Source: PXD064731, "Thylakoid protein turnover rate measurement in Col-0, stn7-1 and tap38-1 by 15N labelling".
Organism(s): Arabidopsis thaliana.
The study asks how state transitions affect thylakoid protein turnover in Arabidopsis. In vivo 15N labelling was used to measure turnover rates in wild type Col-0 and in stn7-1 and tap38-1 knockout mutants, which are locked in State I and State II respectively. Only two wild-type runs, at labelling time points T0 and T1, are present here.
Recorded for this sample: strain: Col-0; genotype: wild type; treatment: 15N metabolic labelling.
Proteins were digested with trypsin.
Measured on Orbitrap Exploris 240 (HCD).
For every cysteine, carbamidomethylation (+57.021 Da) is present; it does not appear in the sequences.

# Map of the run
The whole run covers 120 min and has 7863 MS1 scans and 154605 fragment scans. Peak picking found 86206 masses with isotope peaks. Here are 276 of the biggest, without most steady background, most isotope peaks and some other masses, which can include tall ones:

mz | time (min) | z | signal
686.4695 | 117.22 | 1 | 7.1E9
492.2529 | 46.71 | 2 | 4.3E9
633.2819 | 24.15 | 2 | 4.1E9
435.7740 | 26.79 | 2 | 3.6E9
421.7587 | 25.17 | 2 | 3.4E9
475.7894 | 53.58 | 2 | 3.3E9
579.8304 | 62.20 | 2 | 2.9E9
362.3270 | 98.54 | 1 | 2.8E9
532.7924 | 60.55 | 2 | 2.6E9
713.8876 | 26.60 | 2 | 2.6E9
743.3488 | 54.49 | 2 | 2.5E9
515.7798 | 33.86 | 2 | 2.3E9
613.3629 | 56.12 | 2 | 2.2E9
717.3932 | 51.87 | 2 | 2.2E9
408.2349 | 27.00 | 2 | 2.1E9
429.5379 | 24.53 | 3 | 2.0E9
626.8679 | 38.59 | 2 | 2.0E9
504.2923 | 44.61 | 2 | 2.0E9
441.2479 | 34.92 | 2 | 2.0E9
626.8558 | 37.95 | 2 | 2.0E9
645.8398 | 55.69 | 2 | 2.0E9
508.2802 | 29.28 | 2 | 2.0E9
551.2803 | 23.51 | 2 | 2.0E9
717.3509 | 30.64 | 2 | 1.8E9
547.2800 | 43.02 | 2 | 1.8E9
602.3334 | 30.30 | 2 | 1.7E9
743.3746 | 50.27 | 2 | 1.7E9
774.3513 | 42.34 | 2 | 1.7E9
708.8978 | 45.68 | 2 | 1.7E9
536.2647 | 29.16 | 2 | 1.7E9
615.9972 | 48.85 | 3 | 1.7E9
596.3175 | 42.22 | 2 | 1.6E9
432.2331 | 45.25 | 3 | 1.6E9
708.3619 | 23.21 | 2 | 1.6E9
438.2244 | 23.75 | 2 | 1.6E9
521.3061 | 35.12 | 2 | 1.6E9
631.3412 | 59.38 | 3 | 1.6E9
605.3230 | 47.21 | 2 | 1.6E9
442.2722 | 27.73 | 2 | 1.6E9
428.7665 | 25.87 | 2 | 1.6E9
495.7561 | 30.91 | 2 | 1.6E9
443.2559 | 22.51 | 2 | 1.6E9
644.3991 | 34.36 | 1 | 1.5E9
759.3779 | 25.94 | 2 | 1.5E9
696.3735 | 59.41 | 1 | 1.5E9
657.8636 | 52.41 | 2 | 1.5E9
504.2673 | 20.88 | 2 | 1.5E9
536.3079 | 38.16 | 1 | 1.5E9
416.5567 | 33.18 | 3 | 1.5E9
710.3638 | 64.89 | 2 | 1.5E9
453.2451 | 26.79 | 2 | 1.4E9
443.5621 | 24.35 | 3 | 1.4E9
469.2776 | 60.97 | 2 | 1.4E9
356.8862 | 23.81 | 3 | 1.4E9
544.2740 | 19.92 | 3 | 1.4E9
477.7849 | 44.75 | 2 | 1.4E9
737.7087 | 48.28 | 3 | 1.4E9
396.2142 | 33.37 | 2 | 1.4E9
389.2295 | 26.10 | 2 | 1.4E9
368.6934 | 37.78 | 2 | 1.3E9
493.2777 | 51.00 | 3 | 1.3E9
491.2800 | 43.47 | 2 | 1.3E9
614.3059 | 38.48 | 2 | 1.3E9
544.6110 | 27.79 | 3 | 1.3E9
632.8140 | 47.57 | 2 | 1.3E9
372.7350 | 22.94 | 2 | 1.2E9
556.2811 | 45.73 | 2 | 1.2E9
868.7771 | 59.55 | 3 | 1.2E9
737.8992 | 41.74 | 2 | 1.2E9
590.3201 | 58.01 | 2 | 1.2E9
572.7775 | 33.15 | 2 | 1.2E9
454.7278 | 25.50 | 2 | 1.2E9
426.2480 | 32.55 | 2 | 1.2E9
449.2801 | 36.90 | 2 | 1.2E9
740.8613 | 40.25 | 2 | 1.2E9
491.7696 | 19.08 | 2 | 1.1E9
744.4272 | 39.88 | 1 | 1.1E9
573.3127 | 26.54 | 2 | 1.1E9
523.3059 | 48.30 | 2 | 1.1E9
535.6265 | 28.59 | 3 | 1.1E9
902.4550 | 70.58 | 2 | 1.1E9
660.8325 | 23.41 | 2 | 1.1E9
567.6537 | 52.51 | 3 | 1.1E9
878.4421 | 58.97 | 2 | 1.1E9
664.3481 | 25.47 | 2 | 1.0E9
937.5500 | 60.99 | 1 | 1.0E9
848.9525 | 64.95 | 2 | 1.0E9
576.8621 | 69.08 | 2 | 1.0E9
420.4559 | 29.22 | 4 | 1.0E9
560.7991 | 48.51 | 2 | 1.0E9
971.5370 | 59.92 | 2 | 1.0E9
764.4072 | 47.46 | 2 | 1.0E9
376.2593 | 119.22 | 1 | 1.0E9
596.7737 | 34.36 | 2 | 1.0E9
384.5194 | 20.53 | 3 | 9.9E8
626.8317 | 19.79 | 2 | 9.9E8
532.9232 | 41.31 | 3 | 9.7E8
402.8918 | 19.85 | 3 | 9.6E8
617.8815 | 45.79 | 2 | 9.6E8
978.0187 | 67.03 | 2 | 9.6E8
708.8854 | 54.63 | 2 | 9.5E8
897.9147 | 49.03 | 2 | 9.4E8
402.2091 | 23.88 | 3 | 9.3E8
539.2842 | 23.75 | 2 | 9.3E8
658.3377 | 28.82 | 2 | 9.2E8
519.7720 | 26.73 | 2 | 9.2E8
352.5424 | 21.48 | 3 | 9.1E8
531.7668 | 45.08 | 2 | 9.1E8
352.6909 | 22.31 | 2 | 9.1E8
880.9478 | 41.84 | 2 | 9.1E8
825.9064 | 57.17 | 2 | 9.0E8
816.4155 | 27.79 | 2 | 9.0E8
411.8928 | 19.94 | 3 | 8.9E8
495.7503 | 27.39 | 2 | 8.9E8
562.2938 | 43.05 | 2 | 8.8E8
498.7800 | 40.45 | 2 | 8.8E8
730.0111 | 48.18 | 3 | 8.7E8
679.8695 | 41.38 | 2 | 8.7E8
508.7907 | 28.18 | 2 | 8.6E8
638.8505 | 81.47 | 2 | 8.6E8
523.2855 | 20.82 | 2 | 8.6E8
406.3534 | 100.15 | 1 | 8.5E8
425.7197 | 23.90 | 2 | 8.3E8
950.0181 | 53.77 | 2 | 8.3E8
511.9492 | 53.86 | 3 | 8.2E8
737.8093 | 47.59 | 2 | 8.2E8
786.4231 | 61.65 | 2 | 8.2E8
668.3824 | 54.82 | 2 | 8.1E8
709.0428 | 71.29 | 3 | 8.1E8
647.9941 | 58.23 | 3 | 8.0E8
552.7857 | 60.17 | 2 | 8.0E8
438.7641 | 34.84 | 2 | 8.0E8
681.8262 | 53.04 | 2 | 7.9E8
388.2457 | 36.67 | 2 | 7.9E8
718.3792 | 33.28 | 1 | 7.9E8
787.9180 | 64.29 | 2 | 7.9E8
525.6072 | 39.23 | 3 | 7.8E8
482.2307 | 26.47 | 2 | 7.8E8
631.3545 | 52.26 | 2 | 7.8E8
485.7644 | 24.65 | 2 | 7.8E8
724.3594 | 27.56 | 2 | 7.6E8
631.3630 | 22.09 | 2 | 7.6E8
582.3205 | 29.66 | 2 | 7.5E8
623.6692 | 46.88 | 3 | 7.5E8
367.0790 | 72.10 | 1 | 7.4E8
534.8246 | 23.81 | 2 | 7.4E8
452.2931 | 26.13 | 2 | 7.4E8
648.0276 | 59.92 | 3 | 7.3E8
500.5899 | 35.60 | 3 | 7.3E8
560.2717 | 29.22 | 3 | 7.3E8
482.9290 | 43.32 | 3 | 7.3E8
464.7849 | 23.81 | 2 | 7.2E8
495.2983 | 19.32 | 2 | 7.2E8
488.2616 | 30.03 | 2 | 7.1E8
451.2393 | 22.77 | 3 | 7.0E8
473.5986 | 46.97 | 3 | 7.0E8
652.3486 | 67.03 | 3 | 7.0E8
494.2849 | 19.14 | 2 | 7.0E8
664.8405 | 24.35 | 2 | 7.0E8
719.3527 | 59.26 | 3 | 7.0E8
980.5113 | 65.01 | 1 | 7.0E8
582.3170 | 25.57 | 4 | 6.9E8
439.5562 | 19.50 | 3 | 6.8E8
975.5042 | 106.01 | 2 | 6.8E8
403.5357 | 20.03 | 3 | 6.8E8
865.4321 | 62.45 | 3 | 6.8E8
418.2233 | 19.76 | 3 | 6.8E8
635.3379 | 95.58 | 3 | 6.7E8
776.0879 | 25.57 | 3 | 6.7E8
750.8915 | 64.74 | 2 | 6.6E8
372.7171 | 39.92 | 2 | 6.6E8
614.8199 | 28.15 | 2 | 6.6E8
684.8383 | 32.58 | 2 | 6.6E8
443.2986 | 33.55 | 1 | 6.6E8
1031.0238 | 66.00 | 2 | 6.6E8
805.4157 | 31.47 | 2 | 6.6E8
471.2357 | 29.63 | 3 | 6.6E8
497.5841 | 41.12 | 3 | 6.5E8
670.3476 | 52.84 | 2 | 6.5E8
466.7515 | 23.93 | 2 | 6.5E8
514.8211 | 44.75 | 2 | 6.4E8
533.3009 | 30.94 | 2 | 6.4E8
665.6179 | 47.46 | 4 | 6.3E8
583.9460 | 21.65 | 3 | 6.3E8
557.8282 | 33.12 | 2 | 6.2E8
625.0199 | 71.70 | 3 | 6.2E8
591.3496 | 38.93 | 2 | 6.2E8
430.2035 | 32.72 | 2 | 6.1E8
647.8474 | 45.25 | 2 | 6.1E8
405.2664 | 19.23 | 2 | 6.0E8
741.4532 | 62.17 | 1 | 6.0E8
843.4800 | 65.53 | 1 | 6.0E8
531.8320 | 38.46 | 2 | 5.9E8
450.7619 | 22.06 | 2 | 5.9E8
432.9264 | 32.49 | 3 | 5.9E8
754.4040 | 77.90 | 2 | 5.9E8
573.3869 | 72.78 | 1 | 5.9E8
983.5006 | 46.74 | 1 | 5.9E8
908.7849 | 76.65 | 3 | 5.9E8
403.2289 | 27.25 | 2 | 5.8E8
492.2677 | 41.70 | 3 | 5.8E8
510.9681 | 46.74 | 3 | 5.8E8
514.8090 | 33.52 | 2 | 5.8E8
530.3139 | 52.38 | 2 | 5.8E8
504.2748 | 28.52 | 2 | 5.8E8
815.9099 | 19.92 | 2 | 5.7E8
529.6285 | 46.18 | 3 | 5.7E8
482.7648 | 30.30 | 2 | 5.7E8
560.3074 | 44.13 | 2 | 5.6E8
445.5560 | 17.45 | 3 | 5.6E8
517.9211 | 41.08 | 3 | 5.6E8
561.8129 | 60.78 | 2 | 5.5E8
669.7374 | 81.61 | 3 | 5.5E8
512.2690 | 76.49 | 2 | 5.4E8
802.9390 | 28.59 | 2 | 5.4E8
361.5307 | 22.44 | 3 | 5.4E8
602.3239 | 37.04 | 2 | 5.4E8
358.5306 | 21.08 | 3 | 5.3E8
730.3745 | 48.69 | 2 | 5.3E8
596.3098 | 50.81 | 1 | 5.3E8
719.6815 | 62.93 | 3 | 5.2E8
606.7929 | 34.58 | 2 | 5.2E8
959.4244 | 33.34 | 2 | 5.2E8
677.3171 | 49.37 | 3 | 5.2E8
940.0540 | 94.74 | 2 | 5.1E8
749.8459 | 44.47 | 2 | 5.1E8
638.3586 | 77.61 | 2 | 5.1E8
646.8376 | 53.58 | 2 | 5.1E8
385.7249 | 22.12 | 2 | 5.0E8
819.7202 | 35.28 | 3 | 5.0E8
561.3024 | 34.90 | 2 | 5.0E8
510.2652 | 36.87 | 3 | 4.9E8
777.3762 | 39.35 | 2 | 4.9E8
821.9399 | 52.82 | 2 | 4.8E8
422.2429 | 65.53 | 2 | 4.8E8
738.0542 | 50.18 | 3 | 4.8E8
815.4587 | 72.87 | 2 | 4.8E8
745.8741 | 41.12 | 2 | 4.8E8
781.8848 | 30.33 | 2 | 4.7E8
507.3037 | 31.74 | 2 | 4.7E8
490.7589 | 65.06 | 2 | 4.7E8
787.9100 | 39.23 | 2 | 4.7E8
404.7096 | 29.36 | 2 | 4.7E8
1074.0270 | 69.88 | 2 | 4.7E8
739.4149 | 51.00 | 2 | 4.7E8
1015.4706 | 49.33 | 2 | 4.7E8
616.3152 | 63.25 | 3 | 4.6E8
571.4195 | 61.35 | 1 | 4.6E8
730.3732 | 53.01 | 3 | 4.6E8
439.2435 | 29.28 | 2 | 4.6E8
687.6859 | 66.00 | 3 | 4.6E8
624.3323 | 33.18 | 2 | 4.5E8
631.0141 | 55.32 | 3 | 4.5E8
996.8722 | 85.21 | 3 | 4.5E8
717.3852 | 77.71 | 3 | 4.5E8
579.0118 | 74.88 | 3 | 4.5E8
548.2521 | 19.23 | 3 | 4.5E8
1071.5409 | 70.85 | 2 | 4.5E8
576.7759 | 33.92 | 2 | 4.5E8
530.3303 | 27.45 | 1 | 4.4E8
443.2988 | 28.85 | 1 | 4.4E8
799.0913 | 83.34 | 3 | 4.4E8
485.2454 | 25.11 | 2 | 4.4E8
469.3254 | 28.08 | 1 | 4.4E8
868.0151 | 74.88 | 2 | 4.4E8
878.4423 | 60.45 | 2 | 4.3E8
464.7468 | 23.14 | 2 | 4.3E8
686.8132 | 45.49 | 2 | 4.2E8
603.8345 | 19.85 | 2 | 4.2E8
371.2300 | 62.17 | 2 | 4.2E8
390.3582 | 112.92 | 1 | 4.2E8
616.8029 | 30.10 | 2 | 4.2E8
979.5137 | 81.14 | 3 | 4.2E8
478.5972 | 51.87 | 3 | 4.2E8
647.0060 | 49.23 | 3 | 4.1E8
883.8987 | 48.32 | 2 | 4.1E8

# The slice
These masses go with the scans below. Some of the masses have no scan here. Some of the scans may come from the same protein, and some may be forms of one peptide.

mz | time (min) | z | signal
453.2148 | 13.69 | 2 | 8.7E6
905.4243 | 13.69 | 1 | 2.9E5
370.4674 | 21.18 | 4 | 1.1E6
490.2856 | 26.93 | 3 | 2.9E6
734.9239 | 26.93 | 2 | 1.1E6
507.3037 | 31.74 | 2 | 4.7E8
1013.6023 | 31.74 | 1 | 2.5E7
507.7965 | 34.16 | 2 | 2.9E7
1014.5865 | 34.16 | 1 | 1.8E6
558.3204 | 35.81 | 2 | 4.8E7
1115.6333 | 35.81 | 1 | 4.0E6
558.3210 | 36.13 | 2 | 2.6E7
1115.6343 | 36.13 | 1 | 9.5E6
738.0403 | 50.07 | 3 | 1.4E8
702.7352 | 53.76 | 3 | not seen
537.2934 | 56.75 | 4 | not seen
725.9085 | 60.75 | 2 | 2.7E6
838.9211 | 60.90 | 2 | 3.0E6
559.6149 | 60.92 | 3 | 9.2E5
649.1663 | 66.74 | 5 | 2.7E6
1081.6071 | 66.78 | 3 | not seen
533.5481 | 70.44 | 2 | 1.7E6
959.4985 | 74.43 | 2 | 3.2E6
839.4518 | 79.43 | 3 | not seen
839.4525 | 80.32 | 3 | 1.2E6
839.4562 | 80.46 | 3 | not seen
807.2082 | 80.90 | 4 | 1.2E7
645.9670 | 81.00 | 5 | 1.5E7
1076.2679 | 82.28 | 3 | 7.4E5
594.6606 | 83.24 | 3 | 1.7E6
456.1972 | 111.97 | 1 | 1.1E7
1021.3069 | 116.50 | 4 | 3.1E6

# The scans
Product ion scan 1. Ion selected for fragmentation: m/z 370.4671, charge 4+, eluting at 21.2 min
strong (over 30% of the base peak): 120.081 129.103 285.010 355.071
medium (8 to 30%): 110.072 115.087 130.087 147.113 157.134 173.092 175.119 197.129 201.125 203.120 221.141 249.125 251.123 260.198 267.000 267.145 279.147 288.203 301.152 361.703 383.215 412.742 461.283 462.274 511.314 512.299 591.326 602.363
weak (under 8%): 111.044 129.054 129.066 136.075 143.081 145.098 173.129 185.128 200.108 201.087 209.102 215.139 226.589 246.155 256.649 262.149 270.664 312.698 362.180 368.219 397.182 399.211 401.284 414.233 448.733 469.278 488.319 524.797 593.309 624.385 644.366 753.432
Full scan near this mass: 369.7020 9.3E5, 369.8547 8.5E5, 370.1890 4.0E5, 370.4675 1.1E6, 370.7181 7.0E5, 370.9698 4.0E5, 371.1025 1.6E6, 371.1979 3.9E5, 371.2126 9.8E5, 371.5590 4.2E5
Match: TAQLQLAEIKHAR (99%)
Peaks accounted for: {"Imm-H": 110.07, "a2": 145.10, "b2": 173.09, "y1": 175.12, "y2": 246.16, "b3": 301.15, "y5++": 312.70, "y6-H2O++": 368.22, "y3": 383.22, "y7++": 412.74, "b4": 414.23, "y8++": 469.28, "y4": 511.31, "y9-NH3++": 524.80, "y5": 624.39, "b12-NH3++": 644.37, "y6": 753.43}
Probable co-eluting peptide: HATSLGGSIIR, charge 3, m/z 371.21; its peaks: b2 209.10, y2 288.20, b4 397.18, y3 401.28, y4 488.32, y6 602.36

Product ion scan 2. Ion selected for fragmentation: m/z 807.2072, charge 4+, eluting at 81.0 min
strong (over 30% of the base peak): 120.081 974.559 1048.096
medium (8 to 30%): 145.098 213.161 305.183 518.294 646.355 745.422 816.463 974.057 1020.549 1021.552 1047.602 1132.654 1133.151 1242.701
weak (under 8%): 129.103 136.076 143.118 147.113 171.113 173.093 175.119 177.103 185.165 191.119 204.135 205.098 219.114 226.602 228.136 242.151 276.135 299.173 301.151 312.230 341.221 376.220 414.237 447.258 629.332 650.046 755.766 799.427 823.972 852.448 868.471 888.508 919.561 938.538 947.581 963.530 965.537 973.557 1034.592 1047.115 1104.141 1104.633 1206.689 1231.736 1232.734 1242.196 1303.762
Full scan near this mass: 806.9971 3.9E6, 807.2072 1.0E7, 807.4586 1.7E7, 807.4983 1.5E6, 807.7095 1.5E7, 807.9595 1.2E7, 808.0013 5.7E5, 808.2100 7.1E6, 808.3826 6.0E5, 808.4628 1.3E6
Against scan 1, the neutral mass is about 1746.96 Da heavier. Shared peaks include scan 1's b2, b3 and b4.
Match: TAQLQLAEIKHARLAMVAFLGFAVQAAATGK (99%)
Peaks accounted for: {"Imm-F": 120.08, "y1-H2O": 129.10, "internal VA-CO": 143.12, "a2": 145.10, "y1": 147.11, "internal VA": 171.11, "b2": 173.09, "internal GF-CO": 177.10, "internal AF-CO": 191.12, "y2": 204.14, "internal GF": 205.10, "internal AF": 219.11, "internal VQ": 228.14, "internal QL": 242.15, "internal GFA": 276.14, "internal AVQ": 299.17, "b3": 301.15, "y3": 305.18, "y4": 376.22, "b4": 414.24, "y5": 447.26, "y6": 518.29, "y7-NH3": 629.33, "y7": 646.36, "y8": 745.42, "y9-NH3": 799.43, "y9": 816.46, "b16++": 888.51, "y10": 963.53, "b18++": 973.56, "b28+++": 974.56, "y11": 1020.55, "y11 M+1": 1021.55, "y24-NH3++": 1242.20, "y24-NH3++ M+1": 1242.70}

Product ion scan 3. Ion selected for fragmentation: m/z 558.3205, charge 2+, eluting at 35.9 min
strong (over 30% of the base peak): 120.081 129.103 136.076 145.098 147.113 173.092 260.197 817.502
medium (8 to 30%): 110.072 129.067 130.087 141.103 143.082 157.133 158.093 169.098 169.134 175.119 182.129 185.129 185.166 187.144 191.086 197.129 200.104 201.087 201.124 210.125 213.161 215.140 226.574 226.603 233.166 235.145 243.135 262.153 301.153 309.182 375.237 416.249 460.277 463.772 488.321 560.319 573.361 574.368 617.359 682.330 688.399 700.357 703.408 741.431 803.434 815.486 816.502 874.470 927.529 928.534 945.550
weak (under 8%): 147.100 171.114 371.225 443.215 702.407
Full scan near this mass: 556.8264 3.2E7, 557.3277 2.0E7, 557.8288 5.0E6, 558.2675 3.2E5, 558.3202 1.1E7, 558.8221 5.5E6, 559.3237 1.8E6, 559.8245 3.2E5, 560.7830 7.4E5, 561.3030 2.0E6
Compared with scan 2, the neutral mass is about 2110.17 Da lighter. The peaks in common include that scan's b2, b3 and y1.
Match: TAQLQ(+0.98)LAEIK (99%)
Peaks accounted for: {"y1-H2O": 129.10, "y1-NH3": 130.09, "a2": 145.10, "y1": 147.11, "b2": 173.09, "y2": 260.20, "b3": 301.15, "y3-H2O": 371.23, "internal Q(+0.98)LAE": 443.22, "y4": 460.28, "y5": 573.36, "y6": 702.41, "y7": 815.49}

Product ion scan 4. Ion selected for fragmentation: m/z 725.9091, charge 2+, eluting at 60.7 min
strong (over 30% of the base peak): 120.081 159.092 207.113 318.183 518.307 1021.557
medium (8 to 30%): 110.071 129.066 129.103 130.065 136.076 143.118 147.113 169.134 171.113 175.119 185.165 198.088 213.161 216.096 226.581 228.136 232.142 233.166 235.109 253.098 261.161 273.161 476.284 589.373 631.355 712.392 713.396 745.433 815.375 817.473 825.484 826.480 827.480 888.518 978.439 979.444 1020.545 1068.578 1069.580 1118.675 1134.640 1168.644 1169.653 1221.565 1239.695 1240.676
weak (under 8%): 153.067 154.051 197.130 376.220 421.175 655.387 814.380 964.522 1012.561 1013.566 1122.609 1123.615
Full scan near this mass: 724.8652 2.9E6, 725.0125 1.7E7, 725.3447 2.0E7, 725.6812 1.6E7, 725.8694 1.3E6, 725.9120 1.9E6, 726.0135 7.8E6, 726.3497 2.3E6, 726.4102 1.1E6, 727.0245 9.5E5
Against scan 2, the neutral mass is about 1775.00 Da lighter. The peaks in common include scan 2's y1, y4 and y11.
Match: VAFLGFAVQAAATGK (80%); anything else (20%)
Peaks accounted for: {"Imm-F": 120.08, "y1-H2O": 129.10, "a2": 143.12, "y1": 147.11, "b2": 171.11, "b3": 318.18, "y4": 376.22, "y11": 1020.55}

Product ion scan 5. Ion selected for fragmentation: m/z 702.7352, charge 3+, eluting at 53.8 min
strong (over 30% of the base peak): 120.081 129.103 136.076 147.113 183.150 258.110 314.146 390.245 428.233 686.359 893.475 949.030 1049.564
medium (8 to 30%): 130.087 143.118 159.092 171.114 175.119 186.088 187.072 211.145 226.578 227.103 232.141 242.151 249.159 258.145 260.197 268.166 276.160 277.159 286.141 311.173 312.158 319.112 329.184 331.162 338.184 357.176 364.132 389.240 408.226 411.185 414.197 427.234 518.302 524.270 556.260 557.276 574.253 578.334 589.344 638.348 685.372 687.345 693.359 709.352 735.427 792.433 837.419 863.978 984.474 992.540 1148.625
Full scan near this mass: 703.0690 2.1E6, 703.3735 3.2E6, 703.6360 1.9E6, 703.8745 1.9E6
Match: PLGLAADPEKTAQLQLAEIK (85%); anything else (15%)
Peaks accounted for: {"y1-H2O": 129.10, "y1-NH3": 130.09, "y1": 147.11, "a2": 183.15, "b2": 211.15, "y2": 260.20, "b3": 268.17, "y3": 389.24, "b7": 638.35, "y14++": 792.43, "b10": 992.54}

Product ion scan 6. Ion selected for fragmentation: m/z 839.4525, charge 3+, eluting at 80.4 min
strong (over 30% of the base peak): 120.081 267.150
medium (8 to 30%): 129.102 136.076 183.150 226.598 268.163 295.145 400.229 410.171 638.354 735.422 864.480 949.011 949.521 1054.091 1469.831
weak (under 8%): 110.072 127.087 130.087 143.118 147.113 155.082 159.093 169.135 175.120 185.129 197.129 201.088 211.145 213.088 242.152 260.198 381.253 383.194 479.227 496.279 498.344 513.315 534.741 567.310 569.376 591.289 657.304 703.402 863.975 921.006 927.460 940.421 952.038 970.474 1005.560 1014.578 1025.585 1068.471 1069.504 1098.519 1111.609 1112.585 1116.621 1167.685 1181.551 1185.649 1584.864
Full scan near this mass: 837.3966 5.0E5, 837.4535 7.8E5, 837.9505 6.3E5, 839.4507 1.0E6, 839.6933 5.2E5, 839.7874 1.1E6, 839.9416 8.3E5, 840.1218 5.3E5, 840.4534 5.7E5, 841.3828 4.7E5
Match: FFDPLGLAADPEKTAQ(+0.98)LQLAEIK (45%); FFDPLGLAADPEKTAQLQ(+0.98)LAEIK (40%); anything else (15%)
Same sequence; the site is what is uncertain.
Fragments explained for the first candidate: {"Imm-F": 120.08, "y1-H2O": 129.10, "y1-NH3": 130.09, "y1": 147.11, "internal PL-CO": 183.15, "internal LA": 185.13, "internal AQ(+0.98)": 201.09, "internal PL": 211.15, "internal DP": 213.09, "internal LQ": 242.15, "y2": 260.20, "a2": 267.15, "b2": 295.15, "internal PLGL": 381.25, "internal DPLG": 383.19, "b3": 410.17, "y13++": 735.42, "y16++": 863.98, "y16++ M+1": 864.48, "y18++": 949.01, "y18++ M+1": 949.52, "y19++": 1005.56, "y9": 1014.58, "y20++": 1054.09, "y21++": 1111.61, "y13": 1469.83, "y14": 1584.86}

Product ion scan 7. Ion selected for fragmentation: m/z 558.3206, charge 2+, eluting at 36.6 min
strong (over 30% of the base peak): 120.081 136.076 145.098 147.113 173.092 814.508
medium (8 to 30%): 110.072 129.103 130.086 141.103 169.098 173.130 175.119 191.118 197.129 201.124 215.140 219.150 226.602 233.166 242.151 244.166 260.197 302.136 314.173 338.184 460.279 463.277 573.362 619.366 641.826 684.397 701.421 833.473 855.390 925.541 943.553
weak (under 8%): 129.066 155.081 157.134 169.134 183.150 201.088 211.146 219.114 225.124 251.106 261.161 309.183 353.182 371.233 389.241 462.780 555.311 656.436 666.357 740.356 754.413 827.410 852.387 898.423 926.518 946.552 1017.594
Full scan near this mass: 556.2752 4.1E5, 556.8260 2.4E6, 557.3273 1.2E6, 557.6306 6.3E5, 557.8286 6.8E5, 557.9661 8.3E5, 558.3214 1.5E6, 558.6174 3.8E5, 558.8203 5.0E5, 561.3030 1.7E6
The same precursor as scan 3. A modification may sit on another residue here, which would move the fragments between the two sites. Recurring here: that scan's b2, y1, y2, y4 and y5.
Match: TAQ(+0.98)LQLAEIK (99%)
Peaks accounted for: {"y1-H2O": 129.10, "y1-NH3": 130.09, "a2": 145.10, "y1": 147.11, "b2-H2O": 155.08, "b2": 173.09, "internal AQ(+0.98)": 201.09, "internal LQ": 242.15, "y2": 260.20, "b3": 302.14, "internal AQ(+0.98)L": 314.17, "y3-H2O": 371.23, "y3": 389.24, "y4": 460.28, "y8-H2O++": 463.28, "y5": 573.36, "y6-NH3": 684.40, "y6": 701.42, "y7": 814.51, "y8-H2O": 925.54, "y8-NH3": 926.52, "y8": 943.55}

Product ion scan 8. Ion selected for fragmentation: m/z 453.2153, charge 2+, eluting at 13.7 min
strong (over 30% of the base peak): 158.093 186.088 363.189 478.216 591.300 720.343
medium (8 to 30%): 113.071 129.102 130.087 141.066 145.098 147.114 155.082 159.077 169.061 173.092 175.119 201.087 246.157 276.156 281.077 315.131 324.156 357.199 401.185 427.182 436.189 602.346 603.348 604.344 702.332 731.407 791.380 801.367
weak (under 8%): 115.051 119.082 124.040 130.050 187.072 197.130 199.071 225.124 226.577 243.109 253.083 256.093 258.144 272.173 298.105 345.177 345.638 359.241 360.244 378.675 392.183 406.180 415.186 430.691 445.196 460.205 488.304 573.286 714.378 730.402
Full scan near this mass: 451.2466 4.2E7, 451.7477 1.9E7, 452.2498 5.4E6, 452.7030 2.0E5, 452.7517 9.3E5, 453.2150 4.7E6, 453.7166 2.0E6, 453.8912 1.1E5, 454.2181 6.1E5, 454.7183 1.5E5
Match: NAELDSEK (99%)
Peaks accounted for: {"y1-H2O": 129.10, "y1-NH3": 130.09, "y1": 147.11, "a2": 158.09, "b2-NH3": 169.06, "internal AE-CO": 173.09, "b2": 186.09, "internal AE": 201.09, "y2-H2O": 258.14, "y2": 276.16, "b3-NH3": 298.11, "b3": 315.13, "y3-H2O": 345.18, "y3": 363.19, "internal ELDS": 445.20, "y4-H2O": 460.21, "y4": 478.22, "y5-H2O": 573.29, "y5": 591.30, "y6-H2O": 702.33, "y6": 720.34, "y7": 791.38}

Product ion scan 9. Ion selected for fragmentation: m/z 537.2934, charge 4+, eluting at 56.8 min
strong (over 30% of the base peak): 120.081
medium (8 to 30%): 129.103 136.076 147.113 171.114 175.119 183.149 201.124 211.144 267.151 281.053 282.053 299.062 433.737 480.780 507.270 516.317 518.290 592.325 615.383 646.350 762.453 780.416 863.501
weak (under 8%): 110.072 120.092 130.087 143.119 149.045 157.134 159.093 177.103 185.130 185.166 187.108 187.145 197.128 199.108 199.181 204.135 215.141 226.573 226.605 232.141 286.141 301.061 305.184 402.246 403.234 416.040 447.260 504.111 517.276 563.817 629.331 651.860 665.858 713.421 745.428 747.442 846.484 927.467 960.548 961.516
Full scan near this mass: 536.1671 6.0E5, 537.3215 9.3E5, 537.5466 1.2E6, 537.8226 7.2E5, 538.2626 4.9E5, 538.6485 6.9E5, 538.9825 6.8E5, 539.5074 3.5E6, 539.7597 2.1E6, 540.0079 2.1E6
Relative to scan 2, the neutral mass is about 1079.66 Da lighter. Recurring here: that scan's y1, y2, y3, y5, y6, y7 and y8. Shifted by that mass, divided by the ion's charge: scan 2's b18++ to 433.74 (b8++ here).
Match: HARLAM(+15.99)VAFLGFAVQAAATGK (99%)
Peaks accounted for: {"Imm-H": 110.07, "Imm-F": 120.08, "y1-H2O": 129.10, "y1-NH3": 130.09, "internal VA-CO": 143.12, "y1": 147.11, "internal LA-CO": 157.13, "internal VA": 171.11, "internal LA": 185.13, "y2-NH3": 187.11, "y2": 204.14, "y3": 305.18, "b8++": 433.74, "y5": 447.26, "b9++": 507.27, "y6": 518.29, "b10++": 563.82, "b11++": 592.33, "y7-NH3": 629.33, "y7": 646.35, "b12++": 665.86, "y8": 745.43, "y19-H2O++": 960.55}

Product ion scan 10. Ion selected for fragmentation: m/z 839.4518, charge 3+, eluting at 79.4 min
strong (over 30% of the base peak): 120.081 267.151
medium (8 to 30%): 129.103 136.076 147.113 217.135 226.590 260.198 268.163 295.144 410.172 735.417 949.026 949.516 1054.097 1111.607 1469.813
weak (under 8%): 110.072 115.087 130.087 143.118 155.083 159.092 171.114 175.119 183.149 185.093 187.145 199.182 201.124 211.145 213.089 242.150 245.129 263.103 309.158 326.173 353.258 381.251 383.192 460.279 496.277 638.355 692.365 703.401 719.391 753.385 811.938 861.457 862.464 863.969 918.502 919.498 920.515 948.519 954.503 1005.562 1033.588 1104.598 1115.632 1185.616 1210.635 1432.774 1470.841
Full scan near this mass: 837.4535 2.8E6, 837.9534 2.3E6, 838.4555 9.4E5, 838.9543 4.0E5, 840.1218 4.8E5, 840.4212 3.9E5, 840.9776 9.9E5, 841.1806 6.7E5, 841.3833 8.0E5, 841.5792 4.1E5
Relative to scan 7, the neutral mass is about 1400.71 Da heavier. Recurring here: that scan's y1, y2 and y4.
Match: FFDPLGLAADPEKTAQ(+0.98)LQLAEIK (55%); FFDPLGLAADPEKTAQLQ(+0.98)LAEIK (40%)
Same sequence; the site is what is uncertain.
Fragments explained for the first candidate: {"Imm-F": 120.08, "y1-H2O": 129.10, "y1-NH3": 130.09, "internal LG-CO": 143.12, "y1": 147.11, "internal LG": 171.11, "internal PL-CO": 183.15, "internal DP-CO": 185.09, "internal PL": 211.15, "internal DP": 213.09, "internal LQ": 242.15, "y2": 260.20, "internal FD": 263.10, "a2": 267.15, "b2": 295.14, "internal DPL": 326.17, "internal PLGL": 381.25, "internal DPLG": 383.19, "b3": 410.17, "y4": 460.28, "y13++": 735.42, "b8": 861.46, "y16++": 863.97, "y17++": 920.52, "y18++": 949.03, "y19++": 1005.56, "y20++": 1054.10, "y21++": 1111.61, "y10": 1115.63, "b22++": 1185.62, "y13": 1469.81}

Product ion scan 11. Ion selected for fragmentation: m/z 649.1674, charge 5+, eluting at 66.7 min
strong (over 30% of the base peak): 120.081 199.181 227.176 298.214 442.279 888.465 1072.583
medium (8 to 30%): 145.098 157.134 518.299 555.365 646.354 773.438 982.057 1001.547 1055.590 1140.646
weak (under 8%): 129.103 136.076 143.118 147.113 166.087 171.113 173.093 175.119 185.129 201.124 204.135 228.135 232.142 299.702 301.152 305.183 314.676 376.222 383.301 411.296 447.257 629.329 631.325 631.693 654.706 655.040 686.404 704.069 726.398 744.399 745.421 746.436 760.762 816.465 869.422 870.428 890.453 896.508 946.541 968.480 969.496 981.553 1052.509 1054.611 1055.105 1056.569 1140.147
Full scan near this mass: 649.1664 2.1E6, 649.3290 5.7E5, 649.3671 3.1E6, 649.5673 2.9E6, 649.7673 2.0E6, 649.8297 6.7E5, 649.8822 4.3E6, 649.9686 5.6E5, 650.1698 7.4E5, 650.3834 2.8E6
Against scan 2, the neutral mass is about 16.00 Da heavier. Recurring here: scan 2's y2, y3, y4, y5, y6, y7, y8 and y9. Moved by the same mass, divided by the ion's charge: that scan's b16++ to 896.51, b18++ to 981.55.
Match: TAQLQLAEIKHARLAM(+15.99)VAFLGFAVQAAATGK (99%)
Peaks accounted for: {"Imm-F": 120.08, "y1-H2O": 129.10, "a2": 145.10, "y1": 147.11, "b2": 173.09, "y2": 204.14, "b3": 301.15, "y3": 305.18, "y7-H2O++": 314.68, "y4": 376.22, "y5": 447.26, "y6": 518.30, "y7-NH3": 629.33, "y7": 646.35, "b18+++": 654.71, "b18+++ M+1": 655.04, "y8": 745.42, "y9": 816.47, "b16++": 896.51, "b18++": 981.55, "b19++": 1055.11, "b21++": 1140.15}

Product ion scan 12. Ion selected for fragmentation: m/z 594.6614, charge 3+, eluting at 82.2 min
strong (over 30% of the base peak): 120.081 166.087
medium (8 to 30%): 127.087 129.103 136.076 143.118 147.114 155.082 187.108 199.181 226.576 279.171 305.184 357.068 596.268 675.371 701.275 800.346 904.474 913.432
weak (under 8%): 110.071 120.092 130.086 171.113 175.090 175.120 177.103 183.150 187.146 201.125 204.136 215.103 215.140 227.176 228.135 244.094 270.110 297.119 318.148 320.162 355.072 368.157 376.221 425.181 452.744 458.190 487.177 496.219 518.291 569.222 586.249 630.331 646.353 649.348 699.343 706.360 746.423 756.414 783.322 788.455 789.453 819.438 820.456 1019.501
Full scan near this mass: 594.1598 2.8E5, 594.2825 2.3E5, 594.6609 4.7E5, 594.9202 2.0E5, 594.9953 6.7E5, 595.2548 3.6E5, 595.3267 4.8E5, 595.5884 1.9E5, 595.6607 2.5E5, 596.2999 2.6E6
Compared with scan 9, the neutral mass is about 364.18 Da lighter. Recurring here: that scan's y1, y2, y3, y6 and y7.
Match: LAM(+15.99)VAFLGFAVQAAATGK (90%)
Peaks accounted for: {"Imm-F": 120.08, "y1-H2O": 129.10, "y1-NH3": 130.09, "y1": 147.11, "y2-NH3": 187.11, "y2": 204.14, "y3": 305.18, "internal AM(+15.99)V": 318.15, "y4": 376.22, "y6": 518.29, "y7": 646.35, "b6": 649.35, "b8": 819.44}

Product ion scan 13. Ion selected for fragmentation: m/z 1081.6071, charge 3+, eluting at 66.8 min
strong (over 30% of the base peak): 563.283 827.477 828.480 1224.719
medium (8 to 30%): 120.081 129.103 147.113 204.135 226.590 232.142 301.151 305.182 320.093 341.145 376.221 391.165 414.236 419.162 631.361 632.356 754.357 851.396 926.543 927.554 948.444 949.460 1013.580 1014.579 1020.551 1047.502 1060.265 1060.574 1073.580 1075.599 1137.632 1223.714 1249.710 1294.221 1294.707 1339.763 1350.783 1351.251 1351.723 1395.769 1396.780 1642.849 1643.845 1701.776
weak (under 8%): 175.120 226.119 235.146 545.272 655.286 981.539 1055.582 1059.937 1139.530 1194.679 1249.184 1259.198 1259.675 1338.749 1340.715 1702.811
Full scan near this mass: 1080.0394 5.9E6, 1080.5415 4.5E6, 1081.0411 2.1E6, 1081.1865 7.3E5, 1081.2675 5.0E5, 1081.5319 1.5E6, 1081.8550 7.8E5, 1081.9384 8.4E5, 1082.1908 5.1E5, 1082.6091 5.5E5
Match: TAQLQLAEIKHARLAM(+15.99)VAFLGFAVQAAATGK picked at isotope +1 (85%); anything else (15%)
Peaks accounted for: {"Imm-F": 120.08, "y1-H2O": 129.10, "y1": 147.11, "y2": 204.14, "b3": 301.15, "y3": 305.18, "y4": 376.22, "b4": 414.24, "b18++": 981.54, "y11": 1020.55, "precursor-CH4SO+++": 1059.94, "precursor-CH4SO+++ M+1": 1060.27, "y21++": 1073.58, "precursor-NH3+++": 1075.60, "y22++": 1137.63, "b23++": 1249.18, "y24-H2O++": 1249.71, "y25++": 1294.22, "y14": 1351.72}

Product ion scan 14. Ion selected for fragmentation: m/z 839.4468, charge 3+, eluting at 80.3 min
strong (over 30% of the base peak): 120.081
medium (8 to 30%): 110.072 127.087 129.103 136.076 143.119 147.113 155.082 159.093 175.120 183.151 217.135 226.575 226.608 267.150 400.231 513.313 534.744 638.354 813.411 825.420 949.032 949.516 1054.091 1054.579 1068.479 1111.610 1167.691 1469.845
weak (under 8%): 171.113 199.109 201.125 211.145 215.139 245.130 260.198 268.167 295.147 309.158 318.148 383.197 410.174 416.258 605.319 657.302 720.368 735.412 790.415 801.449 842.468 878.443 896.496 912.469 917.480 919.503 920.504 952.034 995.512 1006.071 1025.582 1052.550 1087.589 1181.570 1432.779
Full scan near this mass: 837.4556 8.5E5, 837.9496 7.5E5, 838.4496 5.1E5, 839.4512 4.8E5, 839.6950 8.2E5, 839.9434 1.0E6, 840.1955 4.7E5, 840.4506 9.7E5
Match: FFDPLGLAADPEKTAQ(+0.98)LQLAEIK (45%); FFDPLGLAADPEKTAQLQ(+0.98)LAEIK (35%); anything else (20%)
Same sequence; the site is what is uncertain.
Fragments explained for the first candidate: {"Imm-F": 120.08, "y1-H2O": 129.10, "y1": 147.11, "y2": 260.20, "a2": 267.15, "internal PLG": 268.17, "b2": 295.15, "internal DPLG": 383.20, "b3": 410.17, "y13++": 735.41, "b7": 790.42, "y17++": 920.50, "y18++": 949.03, "y20++": 1054.09, "y21++": 1111.61, "y13": 1469.85}

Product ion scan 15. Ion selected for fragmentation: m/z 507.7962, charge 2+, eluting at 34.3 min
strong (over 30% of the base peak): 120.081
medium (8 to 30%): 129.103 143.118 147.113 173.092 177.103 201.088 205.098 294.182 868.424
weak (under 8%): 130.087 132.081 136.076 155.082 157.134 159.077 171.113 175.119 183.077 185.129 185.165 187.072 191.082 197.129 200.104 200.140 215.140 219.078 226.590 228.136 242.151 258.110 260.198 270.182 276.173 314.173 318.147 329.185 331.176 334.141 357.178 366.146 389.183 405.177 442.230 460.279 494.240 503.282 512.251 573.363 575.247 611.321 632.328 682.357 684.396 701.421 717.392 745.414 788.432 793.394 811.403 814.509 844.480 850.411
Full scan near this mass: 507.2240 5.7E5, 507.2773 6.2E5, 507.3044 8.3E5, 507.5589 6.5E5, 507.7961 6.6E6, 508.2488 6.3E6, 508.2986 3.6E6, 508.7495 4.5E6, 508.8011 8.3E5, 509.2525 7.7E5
Against scan 3, this peptide measures about 101.05 Da lighter. Shared peaks include that scan's y1, y2, y4 and y5.
Match: AQ(+0.98)LQLAEIK (98%)
Peaks accounted for: {"y1-H2O": 129.10, "y1-NH3": 130.09, "y1": 147.11, "a2": 173.09, "b2-H2O": 183.08, "b2": 201.09, "y2": 260.20, "b3": 314.17, "b4": 442.23, "y4": 460.28, "y5": 573.36, "y6-NH3": 684.40, "y6": 701.42, "y7": 814.51}

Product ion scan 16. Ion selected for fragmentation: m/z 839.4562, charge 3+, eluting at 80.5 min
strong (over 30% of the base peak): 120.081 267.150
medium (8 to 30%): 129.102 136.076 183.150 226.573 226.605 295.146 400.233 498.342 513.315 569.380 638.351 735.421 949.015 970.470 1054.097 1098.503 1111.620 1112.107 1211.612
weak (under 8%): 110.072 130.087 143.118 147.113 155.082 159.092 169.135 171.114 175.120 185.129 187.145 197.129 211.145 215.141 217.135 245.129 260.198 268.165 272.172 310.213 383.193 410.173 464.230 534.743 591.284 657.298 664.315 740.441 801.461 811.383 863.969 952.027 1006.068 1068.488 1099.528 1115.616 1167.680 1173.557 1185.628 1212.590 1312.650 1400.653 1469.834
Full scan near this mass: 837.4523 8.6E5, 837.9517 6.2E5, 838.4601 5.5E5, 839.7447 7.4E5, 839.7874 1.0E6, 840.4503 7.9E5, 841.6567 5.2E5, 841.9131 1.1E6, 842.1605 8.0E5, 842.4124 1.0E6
Match: FFDPLGLAADPEKTAQ(+0.98)LQLAEIK (45%); FFDPLGLAADPEKTAQLQ(+0.98)LAEIK (35%); anything else (20%)
Same sequence; the site is what is uncertain.
Fragments explained for the first candidate: {"Imm-F": 120.08, "y1-H2O": 129.10, "y1-NH3": 130.09, "internal LG-CO": 143.12, "y1": 147.11, "internal LG": 171.11, "internal PL-CO": 183.15, "internal LA": 185.13, "internal PL": 211.15, "y2": 260.20, "a2": 267.15, "internal PLG": 268.17, "b2": 295.15, "internal DPLG": 383.19, "b3": 410.17, "y13++": 735.42, "y16++": 863.97, "y18++": 949.02, "y20++": 1054.10, "y21++": 1111.62, "y10": 1115.62, "b22++": 1185.63, "y13": 1469.83}

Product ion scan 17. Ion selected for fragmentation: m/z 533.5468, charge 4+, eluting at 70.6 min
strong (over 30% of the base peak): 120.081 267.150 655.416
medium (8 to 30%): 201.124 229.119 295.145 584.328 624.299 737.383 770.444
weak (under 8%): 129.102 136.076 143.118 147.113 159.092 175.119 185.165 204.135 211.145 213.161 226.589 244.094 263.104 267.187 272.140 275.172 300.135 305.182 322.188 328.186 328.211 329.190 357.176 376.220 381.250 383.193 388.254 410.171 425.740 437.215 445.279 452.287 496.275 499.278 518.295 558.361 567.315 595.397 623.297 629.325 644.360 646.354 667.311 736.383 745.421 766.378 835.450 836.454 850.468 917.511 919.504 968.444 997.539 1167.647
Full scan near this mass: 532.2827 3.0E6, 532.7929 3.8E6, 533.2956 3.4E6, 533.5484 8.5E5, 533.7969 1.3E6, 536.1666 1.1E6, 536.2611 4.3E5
Match: HARLAMVAFLGFAVQAAATGK picked at isotope +1 (98%)
Peaks accounted for: {"Imm-F": 120.08, "y1-H2O": 129.10, "y1": 147.11, "y2": 204.14, "y3": 305.18, "y4": 376.22, "b8++": 425.74, "b9++": 499.28, "y6": 518.30, "y12++": 567.32, "b11++": 584.33, "y7-NH3": 629.33, "y7": 646.35, "y8": 745.42, "b8": 850.47, "b9": 997.54, "b11": 1167.65}

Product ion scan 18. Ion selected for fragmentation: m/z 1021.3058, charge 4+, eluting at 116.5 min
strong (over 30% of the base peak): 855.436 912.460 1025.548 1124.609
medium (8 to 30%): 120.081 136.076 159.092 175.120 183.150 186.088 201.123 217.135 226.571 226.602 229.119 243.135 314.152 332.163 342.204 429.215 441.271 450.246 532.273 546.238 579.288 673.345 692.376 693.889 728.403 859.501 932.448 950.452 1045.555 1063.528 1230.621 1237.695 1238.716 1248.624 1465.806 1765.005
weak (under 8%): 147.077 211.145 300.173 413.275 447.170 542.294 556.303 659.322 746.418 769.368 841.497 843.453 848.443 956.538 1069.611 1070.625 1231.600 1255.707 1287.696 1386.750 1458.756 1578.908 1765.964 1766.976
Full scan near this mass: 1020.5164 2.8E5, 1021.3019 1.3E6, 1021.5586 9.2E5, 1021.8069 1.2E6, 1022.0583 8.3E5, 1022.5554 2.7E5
Match: VELVDGSSYLGQPLPFSISTLIWIEVLVIGYIEFQR picked at isotope +1 (98%)
Peaks accounted for: {"Imm-F": 120.08, "Imm-Y": 136.08, "Imm-W": 159.09, "y1": 175.12, "internal PL-CO": 183.15, "internal GQ": 186.09, "a2": 201.12, "internal PL": 211.15, "b2": 229.12, "internal EL": 243.14, "internal IW": 300.17, "internal PFS-H2O": 314.15, "internal PFS": 332.16, "b3": 342.20, "a4": 413.28, "internal WIE": 429.22, "b4": 441.27, "y3": 450.25, "b5": 556.30, "y4": 579.29, "y5": 692.38, "b8-H2O": 769.37, "y6": 855.44, "y7": 912.46, "b9-H2O": 932.45, "b9": 950.45, "y8": 1025.55, "b10": 1063.53, "y9": 1124.61, "b12-H2O": 1230.62, "b12-NH3": 1231.60, "y10": 1237.70, "b12": 1248.62, "b14": 1458.76, "y12": 1465.81, "y13": 1578.91}

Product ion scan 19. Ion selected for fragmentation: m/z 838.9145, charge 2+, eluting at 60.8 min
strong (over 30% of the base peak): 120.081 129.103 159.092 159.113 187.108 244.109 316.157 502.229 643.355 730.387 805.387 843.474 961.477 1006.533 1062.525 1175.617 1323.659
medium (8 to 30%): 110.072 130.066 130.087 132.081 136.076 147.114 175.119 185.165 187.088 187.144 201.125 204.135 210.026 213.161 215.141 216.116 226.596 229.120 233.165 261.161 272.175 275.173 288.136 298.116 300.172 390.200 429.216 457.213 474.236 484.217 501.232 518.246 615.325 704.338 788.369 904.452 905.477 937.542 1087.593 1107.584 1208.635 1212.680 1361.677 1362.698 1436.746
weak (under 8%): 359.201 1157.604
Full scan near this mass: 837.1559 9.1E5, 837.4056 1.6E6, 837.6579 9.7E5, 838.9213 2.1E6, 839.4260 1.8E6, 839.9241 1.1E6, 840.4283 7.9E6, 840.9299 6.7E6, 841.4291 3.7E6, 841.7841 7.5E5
Match: SVEWLTGVTWQDAGK (99%)
Peaks accounted for: {"y1-H2O": 129.10, "y1-NH3": 130.09, "y1": 147.11, "Imm-W": 159.09, "a2": 159.11, "b2": 187.11, "internal LT-CO": 187.14, "internal VT": 201.13, "y2": 204.14, "internal LT": 215.14, "internal VE": 229.12, "internal WL-CO": 272.18, "y3": 275.17, "internal TW": 288.14, "internal WL": 300.17, "y4": 390.20, "internal EWL": 429.22, "a4": 474.24, "b4-H2O": 484.22, "y5-NH3": 501.23, "b4": 502.23, "y6": 704.34, "y7": 805.39, "y8": 904.45, "y9": 961.48, "y10": 1062.53, "y11-H2O": 1157.60, "y11": 1175.62}

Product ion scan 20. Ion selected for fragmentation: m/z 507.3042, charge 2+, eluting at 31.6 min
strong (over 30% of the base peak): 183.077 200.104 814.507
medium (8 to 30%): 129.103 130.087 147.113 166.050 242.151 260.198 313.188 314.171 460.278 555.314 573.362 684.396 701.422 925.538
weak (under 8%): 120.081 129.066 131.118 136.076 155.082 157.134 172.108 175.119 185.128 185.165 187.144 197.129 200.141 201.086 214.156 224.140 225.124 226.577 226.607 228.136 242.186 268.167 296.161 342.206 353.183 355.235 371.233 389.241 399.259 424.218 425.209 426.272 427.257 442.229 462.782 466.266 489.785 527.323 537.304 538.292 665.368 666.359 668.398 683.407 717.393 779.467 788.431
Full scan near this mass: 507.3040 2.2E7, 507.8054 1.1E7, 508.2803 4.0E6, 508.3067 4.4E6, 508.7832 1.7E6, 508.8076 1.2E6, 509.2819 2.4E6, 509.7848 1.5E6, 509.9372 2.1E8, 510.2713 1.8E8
Compared with scan 15, this peptide measures about 0.98 Da lighter. The peaks in common include that scan's y1, y2, y4, y5, y6 and y7. Shifted by that mass: that scan's b2 to 200.10, b3 to 313.19.
Match: AQLQLAEIK (99%)
Peaks accounted for: {"y1-H2O": 129.10, "y1-NH3": 130.09, "y1": 147.11, "internal LA-CO": 157.13, "a2": 172.11, "b2-NH3": 183.08, "internal LA": 185.13, "b2": 200.10, "internal AE": 201.09, "internal QL-CO": 214.16, "internal QL": 242.15, "y2-H2O": 242.19, "y2": 260.20, "b3-NH3": 296.16, "b3": 313.19, "internal LAE": 314.17, "y6-H2O++": 342.21, "internal LQL": 355.24, "y3-H2O": 371.23, "y3": 389.24, "b4-NH3": 424.22, "internal LQLA": 426.27, "internal LAEI": 427.26, "internal QLAE": 442.23, "y4": 460.28, "y8-H2O++": 462.78, "b5-NH3": 537.30, "y5": 573.36, "y6-H2O": 683.41, "y6-NH3": 684.40, "y6": 701.42, "y7": 814.51, "y8-NH3": 925.54}

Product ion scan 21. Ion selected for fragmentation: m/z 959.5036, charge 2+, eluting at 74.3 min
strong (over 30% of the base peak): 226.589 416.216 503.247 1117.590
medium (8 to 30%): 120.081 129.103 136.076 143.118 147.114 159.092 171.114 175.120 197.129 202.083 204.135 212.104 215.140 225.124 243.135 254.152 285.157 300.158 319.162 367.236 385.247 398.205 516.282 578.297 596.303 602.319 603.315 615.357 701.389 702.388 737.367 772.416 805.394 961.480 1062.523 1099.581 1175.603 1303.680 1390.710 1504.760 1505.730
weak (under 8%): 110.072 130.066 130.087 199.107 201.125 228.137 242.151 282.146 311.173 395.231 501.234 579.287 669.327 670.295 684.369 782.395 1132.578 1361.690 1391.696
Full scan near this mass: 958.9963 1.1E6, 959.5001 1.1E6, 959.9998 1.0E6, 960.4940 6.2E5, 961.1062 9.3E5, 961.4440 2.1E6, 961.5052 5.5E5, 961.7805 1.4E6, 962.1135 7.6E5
Compared with scan 19, the neutral mass is about 241.18 Da heavier. Shared peaks include scan 19's y1, y2, y7, y9, y10 and y11.
Match: GALSVEWLTGVTWQDAGK (90%)
Peaks accounted for: {"y1-H2O": 129.10, "y1-NH3": 130.09, "y1": 147.11, "Imm-W": 159.09, "y2": 204.14, "b3": 242.15, "b4-H2O": 311.17, "y5-NH3": 501.23, "y7": 805.39, "y9": 961.48, "y10": 1062.52, "y11": 1175.60, "y12": 1361.69}

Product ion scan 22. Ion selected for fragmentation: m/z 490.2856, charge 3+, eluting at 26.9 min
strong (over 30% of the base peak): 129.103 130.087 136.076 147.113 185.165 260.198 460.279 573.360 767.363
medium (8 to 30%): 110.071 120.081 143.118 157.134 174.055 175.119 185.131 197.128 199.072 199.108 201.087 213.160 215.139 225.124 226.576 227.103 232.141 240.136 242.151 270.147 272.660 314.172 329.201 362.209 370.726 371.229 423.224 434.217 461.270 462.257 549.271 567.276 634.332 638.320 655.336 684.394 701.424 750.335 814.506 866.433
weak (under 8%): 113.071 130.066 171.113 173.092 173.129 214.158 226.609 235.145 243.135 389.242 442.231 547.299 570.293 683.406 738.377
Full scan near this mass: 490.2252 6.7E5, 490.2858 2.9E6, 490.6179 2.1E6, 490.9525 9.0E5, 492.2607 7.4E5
Against scan 20, this peptide measures about 455.24 Da heavier. The peaks in common include scan 20's y1, y2, y3, y4, y5, y6 and y7. Moved by the same mass: that scan's b2 to 655.34 (b6 here).
Match: PEKTAQLQLAEIK (99%)
Peaks accounted for: {"y1-H2O": 129.10, "y1-NH3": 130.09, "y1": 147.11, "a2": 199.11, "b2": 227.10, "y2": 260.20, "internal LAE": 314.17, "y3-H2O": 371.23, "y3": 389.24, "internal QLAE": 442.23, "y4": 460.28, "y5": 573.36, "b6-NH3": 638.32, "b6": 655.34, "y6-H2O": 683.41, "y6-NH3": 684.39, "y6": 701.42, "y7": 814.51}

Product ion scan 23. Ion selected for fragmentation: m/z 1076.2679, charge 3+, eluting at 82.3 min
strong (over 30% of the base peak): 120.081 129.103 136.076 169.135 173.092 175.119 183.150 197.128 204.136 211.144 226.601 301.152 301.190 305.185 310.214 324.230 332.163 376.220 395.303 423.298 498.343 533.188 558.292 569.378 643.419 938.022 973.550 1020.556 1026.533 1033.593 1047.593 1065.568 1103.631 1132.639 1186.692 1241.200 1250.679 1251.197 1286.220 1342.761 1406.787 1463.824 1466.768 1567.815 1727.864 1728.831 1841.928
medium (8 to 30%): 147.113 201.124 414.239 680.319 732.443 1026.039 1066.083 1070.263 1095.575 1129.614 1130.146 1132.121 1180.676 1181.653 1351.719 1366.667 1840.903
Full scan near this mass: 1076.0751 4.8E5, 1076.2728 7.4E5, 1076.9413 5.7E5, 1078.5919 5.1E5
Match: TAQLQLAEIKHARLAMVAFLGFAVQAAATGK picked at isotope +1 (99%)
Peaks accounted for: {"Imm-F": 120.08, "y1-H2O": 129.10, "y1": 147.11, "b2": 173.09, "y2": 204.14, "b3": 301.15, "y3": 305.19, "y4": 376.22, "b4": 414.24, "b17++": 938.02, "b18++": 973.55, "y11": 1020.56, "y21++": 1065.57, "precursor-NH3+++": 1070.26, "b20++": 1103.63, "y22++": 1129.61, "b21++": 1132.12, "b23++": 1241.20, "y24++": 1250.68, "y25++": 1286.22, "y26++": 1342.76, "y14": 1351.72, "y27++": 1406.79}

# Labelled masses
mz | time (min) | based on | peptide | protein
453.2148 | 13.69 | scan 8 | NAELDSEK | LHCB4.1 (or a close relative)
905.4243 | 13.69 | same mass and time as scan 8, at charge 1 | NAELDSEK | LHCB4.1 (or a close relative)
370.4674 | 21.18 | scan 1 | TAQLQLAEIKHAR | LHCB4.1
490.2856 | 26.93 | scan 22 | PEKTAQLQLAEIK | LHCB4.1
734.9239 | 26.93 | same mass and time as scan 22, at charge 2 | PEKTAQLQLAEIK | LHCB4.1
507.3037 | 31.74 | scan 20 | AQLQLAEIK | LHCB4.1 (or a close relative)
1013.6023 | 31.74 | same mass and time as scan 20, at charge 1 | AQLQLAEIK | LHCB4.1 (or a close relative)
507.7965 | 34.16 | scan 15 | AQ(+0.98)LQLAEIK | LHCB4.1 (or a close relative)
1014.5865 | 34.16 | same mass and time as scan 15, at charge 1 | AQ(+0.98)LQLAEIK | LHCB4.1 (or a close relative)
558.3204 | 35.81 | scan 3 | TAQLQ(+0.98)LAEIK | LHCB4.1
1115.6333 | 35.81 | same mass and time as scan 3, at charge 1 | TAQLQ(+0.98)LAEIK | LHCB4.1
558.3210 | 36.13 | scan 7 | TAQ(+0.98)LQLAEIK | LHCB4.1
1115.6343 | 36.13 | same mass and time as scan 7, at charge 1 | TAQ(+0.98)LQLAEIK | LHCB4.1
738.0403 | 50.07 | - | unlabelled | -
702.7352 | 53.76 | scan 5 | PLGLAADPEKTAQLQLAEIK | LHCB4.1
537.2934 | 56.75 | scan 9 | HARLAM(+15.99)VAFLGFAVQAAATGK | LHCB4.1
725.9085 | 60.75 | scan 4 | VAFLGFAVQAAATGK (uncertain) | LHCB4.1, if the peptide is right
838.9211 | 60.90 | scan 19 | SVEWLTGVTWQDAGK | LHCB4.1
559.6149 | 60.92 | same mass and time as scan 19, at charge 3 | SVEWLTGVTWQDAGK | LHCB4.1
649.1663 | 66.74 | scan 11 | TAQLQLAEIKHARLAM(+15.99)VAFLGFAVQAAATGK | LHCB4.1
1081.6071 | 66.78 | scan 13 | TAQLQLAEIKHARLAM(+15.99)VAFLGFAVQAAATGK picked at isotope +1 | LHCB4.1
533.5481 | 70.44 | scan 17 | HARLAMVAFLGFAVQAAATGK picked at isotope +1 | LHCB4.1
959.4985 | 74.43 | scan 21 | GALSVEWLTGVTWQDAGK | LHCB4.1
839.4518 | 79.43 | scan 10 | FFDPLGLAADPEKTAQ(+0.98)LQLAEIK (site uncertain) | LHCB4.1
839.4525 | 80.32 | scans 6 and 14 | FFDPLGLAADPEKTAQ(+0.98)LQLAEIK (site uncertain) | LHCB4.1
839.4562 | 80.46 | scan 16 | FFDPLGLAADPEKTAQ(+0.98)LQLAEIK (only a guess) | LHCB4.1, if the peptide is right
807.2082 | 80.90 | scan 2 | TAQLQLAEIKHARLAMVAFLGFAVQAAATGK | LHCB4.1
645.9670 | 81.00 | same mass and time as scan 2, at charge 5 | TAQLQLAEIKHARLAMVAFLGFAVQAAATGK | LHCB4.1
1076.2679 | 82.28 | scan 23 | TAQLQLAEIKHARLAMVAFLGFAVQAAATGK picked at isotope +1 | LHCB4.1
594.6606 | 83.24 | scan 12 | LAM(+15.99)VAFLGFAVQAAATGK | LHCB4.1
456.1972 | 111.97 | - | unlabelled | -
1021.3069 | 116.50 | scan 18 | VELVDGSSYLGQPLPFSISTLIWIEVLVIGYIEFQR picked at isotope +1 | LHCB4.1 (or a close relative)

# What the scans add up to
- Scans 1, 2, 3, 5, 6, 7, 8, 9, 10, 11, 12, 13, 15, 17, 18, 19, 20, 21, 22 and 23: 13 peptides of Chlorophyll a-b binding protein CP29.1, chloroplastic (LHCB4.1, Q07473). These scans cover residues 153-214 and 222-265 of its 290 residues. 3 of the peptides could also come from a close relative. Scans 4, 14 and 16 may belong here too.